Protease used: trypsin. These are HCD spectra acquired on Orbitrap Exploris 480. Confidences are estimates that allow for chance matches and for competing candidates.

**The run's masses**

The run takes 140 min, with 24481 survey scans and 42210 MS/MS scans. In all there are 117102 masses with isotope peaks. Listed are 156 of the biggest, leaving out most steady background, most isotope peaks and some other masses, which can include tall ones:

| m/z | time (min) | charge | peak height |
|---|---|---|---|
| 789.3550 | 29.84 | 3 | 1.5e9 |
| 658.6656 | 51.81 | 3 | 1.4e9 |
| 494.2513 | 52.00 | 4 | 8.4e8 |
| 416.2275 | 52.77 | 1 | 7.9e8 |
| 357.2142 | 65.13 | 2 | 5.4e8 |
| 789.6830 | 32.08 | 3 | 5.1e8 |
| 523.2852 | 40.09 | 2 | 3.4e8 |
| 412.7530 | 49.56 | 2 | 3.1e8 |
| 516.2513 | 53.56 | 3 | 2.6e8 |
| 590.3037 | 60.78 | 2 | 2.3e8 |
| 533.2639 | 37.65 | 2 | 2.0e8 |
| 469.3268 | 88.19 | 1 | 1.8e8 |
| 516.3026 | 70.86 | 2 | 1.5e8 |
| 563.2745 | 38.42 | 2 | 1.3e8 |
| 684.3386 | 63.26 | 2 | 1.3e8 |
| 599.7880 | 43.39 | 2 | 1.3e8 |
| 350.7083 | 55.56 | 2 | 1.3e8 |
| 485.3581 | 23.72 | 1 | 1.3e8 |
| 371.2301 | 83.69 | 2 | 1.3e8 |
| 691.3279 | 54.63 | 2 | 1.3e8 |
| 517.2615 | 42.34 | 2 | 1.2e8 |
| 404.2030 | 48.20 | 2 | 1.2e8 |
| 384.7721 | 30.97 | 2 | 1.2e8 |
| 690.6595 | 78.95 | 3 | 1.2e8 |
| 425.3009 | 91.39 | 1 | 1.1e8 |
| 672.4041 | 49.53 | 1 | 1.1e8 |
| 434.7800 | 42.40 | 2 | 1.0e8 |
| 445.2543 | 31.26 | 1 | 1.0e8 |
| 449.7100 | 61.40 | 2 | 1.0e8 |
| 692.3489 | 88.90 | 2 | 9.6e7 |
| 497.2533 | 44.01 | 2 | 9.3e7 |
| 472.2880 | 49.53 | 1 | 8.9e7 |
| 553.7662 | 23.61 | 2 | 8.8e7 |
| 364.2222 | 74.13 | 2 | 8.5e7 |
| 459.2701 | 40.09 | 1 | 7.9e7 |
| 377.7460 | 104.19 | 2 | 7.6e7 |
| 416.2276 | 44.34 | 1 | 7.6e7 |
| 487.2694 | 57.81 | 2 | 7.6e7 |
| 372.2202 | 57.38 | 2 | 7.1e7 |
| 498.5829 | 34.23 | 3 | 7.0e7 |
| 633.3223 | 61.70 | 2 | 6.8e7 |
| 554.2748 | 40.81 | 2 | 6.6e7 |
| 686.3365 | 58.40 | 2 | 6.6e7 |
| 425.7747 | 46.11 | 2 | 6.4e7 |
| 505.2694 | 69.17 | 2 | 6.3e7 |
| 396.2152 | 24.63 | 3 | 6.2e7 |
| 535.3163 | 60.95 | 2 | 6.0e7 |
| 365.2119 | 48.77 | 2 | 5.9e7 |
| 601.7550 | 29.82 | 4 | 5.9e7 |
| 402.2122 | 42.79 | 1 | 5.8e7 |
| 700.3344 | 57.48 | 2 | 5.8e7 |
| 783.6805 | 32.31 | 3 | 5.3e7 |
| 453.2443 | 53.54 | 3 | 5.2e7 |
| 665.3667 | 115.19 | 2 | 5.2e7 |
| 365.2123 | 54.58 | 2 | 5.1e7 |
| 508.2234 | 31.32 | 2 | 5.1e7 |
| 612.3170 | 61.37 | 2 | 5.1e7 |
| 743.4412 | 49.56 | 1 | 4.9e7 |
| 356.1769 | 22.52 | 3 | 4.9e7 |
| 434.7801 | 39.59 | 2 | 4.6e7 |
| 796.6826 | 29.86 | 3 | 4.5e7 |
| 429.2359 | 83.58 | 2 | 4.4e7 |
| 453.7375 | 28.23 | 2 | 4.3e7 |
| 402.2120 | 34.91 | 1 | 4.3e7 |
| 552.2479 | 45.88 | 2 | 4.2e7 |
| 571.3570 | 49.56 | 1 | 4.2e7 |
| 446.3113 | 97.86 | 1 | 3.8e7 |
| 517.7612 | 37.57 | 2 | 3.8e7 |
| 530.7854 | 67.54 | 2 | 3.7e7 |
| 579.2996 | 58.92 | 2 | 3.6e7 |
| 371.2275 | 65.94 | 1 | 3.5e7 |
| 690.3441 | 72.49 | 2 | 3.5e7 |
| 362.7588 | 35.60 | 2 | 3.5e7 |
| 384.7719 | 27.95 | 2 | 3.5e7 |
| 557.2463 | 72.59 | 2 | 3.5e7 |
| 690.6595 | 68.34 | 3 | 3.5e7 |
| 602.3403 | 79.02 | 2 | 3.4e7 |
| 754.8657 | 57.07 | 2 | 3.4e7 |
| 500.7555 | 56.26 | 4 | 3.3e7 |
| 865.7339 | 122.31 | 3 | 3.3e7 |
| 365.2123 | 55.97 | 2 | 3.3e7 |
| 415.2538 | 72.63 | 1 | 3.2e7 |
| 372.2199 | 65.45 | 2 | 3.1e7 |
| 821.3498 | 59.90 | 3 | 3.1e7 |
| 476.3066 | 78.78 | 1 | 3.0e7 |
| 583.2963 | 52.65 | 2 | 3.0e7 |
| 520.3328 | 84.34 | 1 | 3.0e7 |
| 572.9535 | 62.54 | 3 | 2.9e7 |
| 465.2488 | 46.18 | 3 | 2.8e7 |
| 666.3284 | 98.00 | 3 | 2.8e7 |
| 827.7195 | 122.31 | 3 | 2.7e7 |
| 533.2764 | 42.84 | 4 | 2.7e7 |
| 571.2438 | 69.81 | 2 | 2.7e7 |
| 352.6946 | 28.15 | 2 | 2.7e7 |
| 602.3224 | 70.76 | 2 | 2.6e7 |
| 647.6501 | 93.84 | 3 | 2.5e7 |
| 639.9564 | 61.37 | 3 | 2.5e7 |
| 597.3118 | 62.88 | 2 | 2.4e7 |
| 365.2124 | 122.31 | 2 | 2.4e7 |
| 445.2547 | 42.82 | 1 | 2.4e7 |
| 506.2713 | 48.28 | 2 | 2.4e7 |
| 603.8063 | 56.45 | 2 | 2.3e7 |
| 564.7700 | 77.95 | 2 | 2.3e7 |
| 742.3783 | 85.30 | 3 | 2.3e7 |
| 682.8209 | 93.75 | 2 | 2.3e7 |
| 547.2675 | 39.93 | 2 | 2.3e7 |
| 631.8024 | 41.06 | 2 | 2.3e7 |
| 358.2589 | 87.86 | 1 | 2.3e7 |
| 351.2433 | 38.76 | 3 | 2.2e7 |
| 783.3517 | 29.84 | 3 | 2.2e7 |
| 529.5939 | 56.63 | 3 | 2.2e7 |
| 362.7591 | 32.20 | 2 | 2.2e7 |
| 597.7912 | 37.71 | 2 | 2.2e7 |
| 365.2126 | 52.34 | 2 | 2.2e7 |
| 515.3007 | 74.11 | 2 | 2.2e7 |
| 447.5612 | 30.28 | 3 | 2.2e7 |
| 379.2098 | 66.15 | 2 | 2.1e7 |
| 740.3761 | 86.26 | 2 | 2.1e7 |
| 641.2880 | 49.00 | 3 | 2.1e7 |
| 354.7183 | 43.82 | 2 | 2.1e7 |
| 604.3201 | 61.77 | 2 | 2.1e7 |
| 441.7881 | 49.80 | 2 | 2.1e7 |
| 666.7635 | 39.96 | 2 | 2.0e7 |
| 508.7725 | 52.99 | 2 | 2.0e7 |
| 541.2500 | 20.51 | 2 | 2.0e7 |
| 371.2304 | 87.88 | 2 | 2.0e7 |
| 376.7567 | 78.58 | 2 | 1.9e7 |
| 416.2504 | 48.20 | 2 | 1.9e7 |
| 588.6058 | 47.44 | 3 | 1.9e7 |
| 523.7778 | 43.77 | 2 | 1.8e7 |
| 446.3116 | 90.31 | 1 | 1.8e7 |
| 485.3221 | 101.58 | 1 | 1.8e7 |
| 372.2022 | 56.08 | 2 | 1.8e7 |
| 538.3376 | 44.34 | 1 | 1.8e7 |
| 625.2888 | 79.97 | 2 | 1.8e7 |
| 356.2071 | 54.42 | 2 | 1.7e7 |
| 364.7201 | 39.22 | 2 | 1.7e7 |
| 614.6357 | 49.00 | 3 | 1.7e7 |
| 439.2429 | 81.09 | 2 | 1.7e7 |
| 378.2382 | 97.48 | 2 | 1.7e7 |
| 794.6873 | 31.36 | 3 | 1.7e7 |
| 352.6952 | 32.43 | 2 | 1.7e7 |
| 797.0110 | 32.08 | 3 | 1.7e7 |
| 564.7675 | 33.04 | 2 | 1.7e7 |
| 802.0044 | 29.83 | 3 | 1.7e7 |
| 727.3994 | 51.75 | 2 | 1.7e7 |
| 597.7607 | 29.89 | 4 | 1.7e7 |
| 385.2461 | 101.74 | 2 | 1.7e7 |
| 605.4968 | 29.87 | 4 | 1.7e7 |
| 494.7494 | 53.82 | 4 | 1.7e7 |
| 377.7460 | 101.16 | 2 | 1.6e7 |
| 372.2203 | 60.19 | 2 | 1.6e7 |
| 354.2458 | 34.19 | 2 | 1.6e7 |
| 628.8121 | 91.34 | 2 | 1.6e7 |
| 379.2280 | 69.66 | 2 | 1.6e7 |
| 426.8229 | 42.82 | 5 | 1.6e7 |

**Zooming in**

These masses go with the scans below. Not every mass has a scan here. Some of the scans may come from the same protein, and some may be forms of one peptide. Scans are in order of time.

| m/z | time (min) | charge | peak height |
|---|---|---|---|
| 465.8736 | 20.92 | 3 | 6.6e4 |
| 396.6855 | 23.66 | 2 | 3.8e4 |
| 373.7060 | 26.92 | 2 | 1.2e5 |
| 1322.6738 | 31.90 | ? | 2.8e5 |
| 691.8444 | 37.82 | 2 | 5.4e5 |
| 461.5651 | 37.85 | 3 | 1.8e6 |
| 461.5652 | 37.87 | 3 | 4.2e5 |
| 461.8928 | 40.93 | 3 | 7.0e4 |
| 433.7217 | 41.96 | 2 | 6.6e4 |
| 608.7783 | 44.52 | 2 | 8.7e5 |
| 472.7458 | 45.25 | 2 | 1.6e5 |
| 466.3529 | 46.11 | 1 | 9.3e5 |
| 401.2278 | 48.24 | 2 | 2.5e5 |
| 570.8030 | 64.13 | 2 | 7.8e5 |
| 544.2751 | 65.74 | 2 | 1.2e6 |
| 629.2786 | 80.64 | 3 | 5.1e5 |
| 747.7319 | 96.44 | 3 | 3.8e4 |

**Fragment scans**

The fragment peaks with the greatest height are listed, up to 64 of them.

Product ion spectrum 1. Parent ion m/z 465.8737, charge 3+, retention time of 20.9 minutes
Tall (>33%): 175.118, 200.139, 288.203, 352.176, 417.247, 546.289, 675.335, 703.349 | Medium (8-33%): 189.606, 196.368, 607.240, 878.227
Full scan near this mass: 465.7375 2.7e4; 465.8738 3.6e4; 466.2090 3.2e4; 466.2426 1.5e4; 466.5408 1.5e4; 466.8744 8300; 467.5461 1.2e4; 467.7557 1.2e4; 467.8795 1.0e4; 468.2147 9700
What it could be:
* M(+15.99)KDTDNEEEIR 99%
Assignments: 175.118 = y1+, 288.203 = y2+, 417.247 = y3+, 546.289 = y4+, 607.240 = b5+, 675.335 = y5+

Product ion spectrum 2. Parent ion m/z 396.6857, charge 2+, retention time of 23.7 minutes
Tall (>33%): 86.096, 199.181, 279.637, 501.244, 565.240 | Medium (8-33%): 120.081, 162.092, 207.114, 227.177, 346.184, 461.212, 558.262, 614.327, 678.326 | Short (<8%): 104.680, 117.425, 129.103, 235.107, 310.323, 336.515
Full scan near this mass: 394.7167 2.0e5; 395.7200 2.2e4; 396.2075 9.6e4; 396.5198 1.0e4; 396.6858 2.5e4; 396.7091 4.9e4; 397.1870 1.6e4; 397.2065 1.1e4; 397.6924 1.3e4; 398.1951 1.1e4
What it could be:
* FSPDGNR 60%
Assignments: 120.081 = imm(F), 207.114 = a2+, 235.107 = b2+, 279.637 = y5++, 346.184 = y3+, 461.212 = y4+, 558.262 = y5+

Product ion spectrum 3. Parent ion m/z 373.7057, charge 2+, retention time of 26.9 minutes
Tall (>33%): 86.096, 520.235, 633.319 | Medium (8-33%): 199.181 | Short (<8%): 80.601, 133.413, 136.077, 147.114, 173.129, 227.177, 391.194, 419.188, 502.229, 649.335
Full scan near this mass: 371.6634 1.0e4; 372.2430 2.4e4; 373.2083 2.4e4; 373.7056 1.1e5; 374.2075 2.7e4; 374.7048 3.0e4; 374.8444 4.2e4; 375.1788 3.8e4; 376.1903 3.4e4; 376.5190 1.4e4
What it could be:
* ILDSGNK 65%
Assignments: 86.096 = imm(L/I), 147.114 = y1+, 199.181 = a2+, 227.177 = b2+, 502.229 = y5-H2O+, 520.235 = y5+, 633.319 = y6+

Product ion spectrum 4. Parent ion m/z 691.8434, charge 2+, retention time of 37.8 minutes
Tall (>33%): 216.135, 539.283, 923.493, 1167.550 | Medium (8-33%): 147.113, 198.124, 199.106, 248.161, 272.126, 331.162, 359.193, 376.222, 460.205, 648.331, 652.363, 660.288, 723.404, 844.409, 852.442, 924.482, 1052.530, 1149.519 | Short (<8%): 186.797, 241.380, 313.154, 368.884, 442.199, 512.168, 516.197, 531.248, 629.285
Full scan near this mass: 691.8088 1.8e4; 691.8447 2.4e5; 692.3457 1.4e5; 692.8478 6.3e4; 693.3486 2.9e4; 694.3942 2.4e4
What it could be:
* SKDEAEALYQTK 99%
Assignments: 147.113 = y1+, 198.124 = b2-H2O+, 199.106 = b2-NH3+, 216.135 = b2+, 248.161 = y2+, 272.126 = int AEA, 313.154 = b3-H2O+, 331.162 = b3+, 359.193 = y3-NH3+, 376.222 = y3+, 442.199 = b4-H2O+, 460.205 = b4+, 531.248 = b5+, 539.283 = y4+, 648.331 = y11++, 652.363 = y5+, 660.288 = b6+, 723.404 = y6+, 844.409 = b8+, 852.442 = y7+, 923.493 = y8+, 1052.530 = y9+, 1167.550 = y10+

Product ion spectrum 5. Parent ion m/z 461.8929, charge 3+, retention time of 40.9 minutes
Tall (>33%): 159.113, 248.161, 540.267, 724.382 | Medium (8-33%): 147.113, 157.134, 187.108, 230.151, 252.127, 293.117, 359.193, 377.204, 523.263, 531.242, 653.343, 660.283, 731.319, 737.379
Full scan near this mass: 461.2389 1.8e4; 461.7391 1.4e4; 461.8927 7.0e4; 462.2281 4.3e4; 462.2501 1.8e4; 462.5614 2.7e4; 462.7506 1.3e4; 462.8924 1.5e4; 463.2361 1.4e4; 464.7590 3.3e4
Compared with scan 4, this peptide measures about 0.98 Da heavier. Shared peaks include that scan's b5+, b6+, y1+ and y2+. Moved by the same mass: scan 4's y3+ to 377.204, y4+ to 540.267, y5+ to 653.343, y6+ to 724.382.
What it could be:
* SKDEAEALYQ(+0.98)TK 99%
Assignments: 147.113 = y1+, 230.151 = y2-H2O+, 248.161 = y2+, 359.193 = y3-H2O+, 377.204 = y3+, 531.242 = b5+, 540.267 = y4+, 653.343 = y5+, 660.283 = b6+, 724.382 = y6+, 731.319 = b7+

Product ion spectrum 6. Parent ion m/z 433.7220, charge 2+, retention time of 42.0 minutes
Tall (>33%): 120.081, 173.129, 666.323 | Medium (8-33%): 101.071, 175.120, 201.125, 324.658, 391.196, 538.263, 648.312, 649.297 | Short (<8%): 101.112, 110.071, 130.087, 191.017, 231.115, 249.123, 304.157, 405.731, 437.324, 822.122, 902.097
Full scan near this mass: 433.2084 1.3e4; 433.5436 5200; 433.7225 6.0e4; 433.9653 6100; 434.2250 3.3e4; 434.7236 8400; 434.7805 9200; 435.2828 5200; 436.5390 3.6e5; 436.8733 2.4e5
What it could be:
* SIQFSER 98%
Assignments: 101.071 = imm(Q), 120.081 = imm(F), 173.129 = a2+, 175.120 = y1+, 201.125 = b2+, 324.658 = y5-H2O++, 391.196 = y3+, 538.263 = y4+, 648.312 = y5-H2O+, 649.297 = y5-NH3+, 666.323 = y5+

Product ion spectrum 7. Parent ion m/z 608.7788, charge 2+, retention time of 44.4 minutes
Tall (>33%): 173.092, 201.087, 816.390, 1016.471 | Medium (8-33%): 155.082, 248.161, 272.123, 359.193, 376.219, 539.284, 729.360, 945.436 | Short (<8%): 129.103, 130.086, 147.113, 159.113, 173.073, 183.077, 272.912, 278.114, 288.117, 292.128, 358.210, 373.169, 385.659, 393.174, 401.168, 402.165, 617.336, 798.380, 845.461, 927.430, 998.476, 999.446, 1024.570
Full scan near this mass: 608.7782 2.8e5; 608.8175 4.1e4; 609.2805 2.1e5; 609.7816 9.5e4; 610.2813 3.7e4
What it could be:
* AEAEQQQQER 45%
Assignments: 173.092 = a2+, 183.077 = b2-H2O+, 201.087 = b2+, 272.123 = b3+, 373.169 = a4+, 401.168 = b4+, 798.380 = y6-H2O+, 816.390 = y6+, 927.430 = y7-H2O+, 945.436 = y7+, 998.476 = y8-H2O+, 999.446 = y8-NH3+, 1016.471 = y8+

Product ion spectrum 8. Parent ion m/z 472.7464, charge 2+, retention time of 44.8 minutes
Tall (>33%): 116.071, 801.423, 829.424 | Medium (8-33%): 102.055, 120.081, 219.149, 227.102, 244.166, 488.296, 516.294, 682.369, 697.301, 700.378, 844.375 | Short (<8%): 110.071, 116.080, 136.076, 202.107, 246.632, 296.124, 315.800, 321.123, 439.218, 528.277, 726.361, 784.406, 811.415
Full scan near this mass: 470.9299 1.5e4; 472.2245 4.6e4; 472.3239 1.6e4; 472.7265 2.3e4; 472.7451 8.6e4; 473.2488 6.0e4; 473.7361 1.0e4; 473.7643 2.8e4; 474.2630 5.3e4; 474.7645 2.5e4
What it could be:
* RPYVPSEP 98%
Assignments: 102.055 = imm(E), 116.071 = y1+, 136.076 = imm(Y), 227.102 = y2-H2O+, 488.296 = a4+, 516.294 = b4+, 528.277 = y5+, 682.369 = b6-H2O+, 700.378 = b6+, 801.423 = a7+, 811.415 = b7-H2O+, 829.424 = b7+

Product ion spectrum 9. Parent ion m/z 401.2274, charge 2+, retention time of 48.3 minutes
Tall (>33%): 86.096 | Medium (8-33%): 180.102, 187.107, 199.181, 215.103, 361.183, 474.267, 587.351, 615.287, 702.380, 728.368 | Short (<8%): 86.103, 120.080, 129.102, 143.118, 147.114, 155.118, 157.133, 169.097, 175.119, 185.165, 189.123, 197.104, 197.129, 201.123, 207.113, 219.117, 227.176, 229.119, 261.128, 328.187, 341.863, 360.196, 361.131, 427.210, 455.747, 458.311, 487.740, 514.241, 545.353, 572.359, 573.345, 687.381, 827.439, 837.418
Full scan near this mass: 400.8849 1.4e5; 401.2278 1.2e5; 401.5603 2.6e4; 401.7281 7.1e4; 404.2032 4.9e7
What it could be:
* VDILGER 75%
Assignments: 86.096 = imm(L/I), 175.119 = y1+, 187.107 = a2+, 199.181 = int IL-CO, 201.123 = int DI-CO, 215.103 = b2+, 227.176 = int IL, 229.119 = int DI, 328.187 = b3+, 361.183 = y3+, 474.267 = y4+, 587.351 = y5+, 702.380 = y6+

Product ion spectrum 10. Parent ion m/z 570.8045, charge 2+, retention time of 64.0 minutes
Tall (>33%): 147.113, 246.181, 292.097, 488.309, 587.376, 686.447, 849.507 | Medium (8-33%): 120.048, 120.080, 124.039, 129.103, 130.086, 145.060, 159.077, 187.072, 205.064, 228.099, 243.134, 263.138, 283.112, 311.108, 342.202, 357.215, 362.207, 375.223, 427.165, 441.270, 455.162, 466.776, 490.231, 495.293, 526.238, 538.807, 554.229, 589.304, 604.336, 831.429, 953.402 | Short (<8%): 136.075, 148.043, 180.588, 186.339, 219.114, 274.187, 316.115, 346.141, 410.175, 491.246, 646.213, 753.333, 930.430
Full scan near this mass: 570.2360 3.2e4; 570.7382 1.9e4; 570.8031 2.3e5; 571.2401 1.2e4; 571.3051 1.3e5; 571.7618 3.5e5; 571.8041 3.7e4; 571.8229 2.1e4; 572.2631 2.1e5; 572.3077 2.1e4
What it could be:
* SGM(+15.99)YVVIEVK 99%
Assignments: 129.103 = y1-H2O+, 130.086 = y1-NH3+, 136.075 = imm(Y), 145.060 = b2+, 147.113 = y1+, 205.064 = int GM(+15.99), 228.099 = b3-CH4SO+, 243.134 = int IE, 246.181 = y2+, 263.138 = int YV, 283.112 = int M(+15.99)Y-CO, 292.097 = b3+, 311.108 = int M(+15.99)Y, 342.202 = int VIE, 357.215 = y3-H2O+, 362.207 = int YVV, 375.223 = y3+, 410.175 = int M(+15.99)YV, 427.165 = a4+, 441.270 = int VVIE, 455.162 = b4+, 488.309 = y4+, 490.231 = b5-CH4SO+, 526.238 = a5+, 538.807 = precursor-CH4SO++, 554.229 = b5+, 587.376 = y5+, 589.304 = b6-CH4SO+, 686.447 = y6+, 831.429 = b8-CH4SO+, 849.507 = y7+

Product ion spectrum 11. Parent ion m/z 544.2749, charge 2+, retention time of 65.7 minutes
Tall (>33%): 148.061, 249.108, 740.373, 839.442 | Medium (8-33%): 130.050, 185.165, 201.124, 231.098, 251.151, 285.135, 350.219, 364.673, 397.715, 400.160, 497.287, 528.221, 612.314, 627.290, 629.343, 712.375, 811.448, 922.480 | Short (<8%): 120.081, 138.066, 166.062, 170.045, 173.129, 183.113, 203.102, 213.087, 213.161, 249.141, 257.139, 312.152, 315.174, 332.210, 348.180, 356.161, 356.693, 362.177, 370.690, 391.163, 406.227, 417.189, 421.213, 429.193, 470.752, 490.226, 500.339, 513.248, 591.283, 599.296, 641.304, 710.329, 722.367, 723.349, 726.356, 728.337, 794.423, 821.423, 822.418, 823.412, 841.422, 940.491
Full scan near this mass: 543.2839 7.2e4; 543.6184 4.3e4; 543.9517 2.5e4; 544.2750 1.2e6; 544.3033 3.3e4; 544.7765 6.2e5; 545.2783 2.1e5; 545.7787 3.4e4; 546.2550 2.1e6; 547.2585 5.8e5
What it could be:
* VLHFDQVTE 99%
Assignments: 120.081 = imm(F), 130.050 = y1-H2O+, 148.061 = y1+, 173.129 = int VT-CO, 183.113 = int VT-H2O, 185.165 = a2+, 201.124 = int VT, 213.161 = b2+, 231.098 = y2-H2O+, 249.108 = y2+, 251.151 = int LH, 257.139 = int HF-CO, 285.135 = int HF, 332.210 = b3-H2O+, 348.180 = y3+, 350.219 = b3+, 362.177 = b6-NH3++, 370.690 = b6++, 391.163 = int FDQ, 400.160 = int HFD, 429.193 = y7-H2O++, 470.752 = b8++, 490.226 = int FDQV, 497.287 = b4+, 513.248 = int LHFD, 528.221 = int HFDQ, 612.314 = b5+, 712.375 = a6+, 722.367 = b6-H2O+, 723.349 = b6-NH3+, 740.373 = b6+, 811.448 = a7+, 822.418 = b7-NH3+, 839.442 = b7+, 922.480 = b8-H2O+, 940.491 = b8+

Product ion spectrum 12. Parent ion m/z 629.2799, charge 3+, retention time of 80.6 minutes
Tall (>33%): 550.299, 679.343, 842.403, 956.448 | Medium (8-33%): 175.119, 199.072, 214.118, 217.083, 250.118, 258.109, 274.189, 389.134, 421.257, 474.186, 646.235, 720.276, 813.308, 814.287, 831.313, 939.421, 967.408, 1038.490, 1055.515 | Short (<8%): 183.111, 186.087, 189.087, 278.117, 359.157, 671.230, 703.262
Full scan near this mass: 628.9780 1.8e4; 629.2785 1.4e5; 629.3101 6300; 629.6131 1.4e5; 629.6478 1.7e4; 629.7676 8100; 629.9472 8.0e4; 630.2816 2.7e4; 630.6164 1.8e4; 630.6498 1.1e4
What it could be:
* AADTDGDGQVNYEEFVR 99%
Assignments: 175.119 = y1+, 186.087 = int GQ, 189.087 = int DT-CO, 199.072 = int DT-H2O, 214.118 = int VN, 217.083 = int DT, 258.109 = b3+, 274.189 = y2+, 359.157 = b4+, 389.134 = int DTDG, 421.257 = y3+, 474.186 = b5+, 550.299 = y4+, 646.235 = b7+, 679.343 = y5+, 703.262 = b8+, 813.308 = b9-H2O+, 814.287 = b9-NH3+, 831.313 = b9+, 842.403 = y6+, 939.421 = y7-NH3+, 956.448 = y7+, 1038.490 = y8-NH3+, 1055.515 = y8+

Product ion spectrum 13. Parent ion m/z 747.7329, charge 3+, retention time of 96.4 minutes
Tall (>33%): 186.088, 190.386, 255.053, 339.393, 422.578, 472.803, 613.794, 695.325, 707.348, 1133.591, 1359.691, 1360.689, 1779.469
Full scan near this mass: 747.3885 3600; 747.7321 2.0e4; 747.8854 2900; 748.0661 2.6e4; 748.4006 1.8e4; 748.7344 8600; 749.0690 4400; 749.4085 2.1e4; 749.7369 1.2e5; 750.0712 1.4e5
What it could be:
* NADLQVLKPEPELVYEDLR 60%
Assignments: 186.088 = b2+, 695.325 = y5+, 1133.591 = y9+, 1359.691 = y11+, 1360.689 = y11+ M+1

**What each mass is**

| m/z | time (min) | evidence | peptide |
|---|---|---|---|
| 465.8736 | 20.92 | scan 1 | M(+15.99)KDTDNEEEIR |
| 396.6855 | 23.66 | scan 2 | FSPDGNR (uncertain) |
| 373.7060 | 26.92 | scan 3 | ILDSGNK (uncertain) |
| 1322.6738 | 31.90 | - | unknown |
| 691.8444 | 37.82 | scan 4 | SKDEAEALYQTK |
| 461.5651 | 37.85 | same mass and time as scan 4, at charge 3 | SKDEAEALYQTK |
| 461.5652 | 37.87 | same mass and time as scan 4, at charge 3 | SKDEAEALYQTK |
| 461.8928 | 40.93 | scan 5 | SKDEAEALYQ(+0.98)TK |
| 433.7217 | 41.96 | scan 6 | SIQFSER |
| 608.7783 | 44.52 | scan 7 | AEAEQQQQER (only a guess) |
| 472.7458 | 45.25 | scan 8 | RPYVPSEP |
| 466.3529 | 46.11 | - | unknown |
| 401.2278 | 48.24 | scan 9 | VDILGER (uncertain) |
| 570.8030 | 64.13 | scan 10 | SGM(+15.99)YVVIEVK |
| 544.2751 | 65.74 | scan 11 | VLHFDQVTE |
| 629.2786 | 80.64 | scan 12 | AADTDGDGQVNYEEFVR |
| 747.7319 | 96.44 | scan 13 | NADLQVLKPEPELVYEDLR (uncertain) |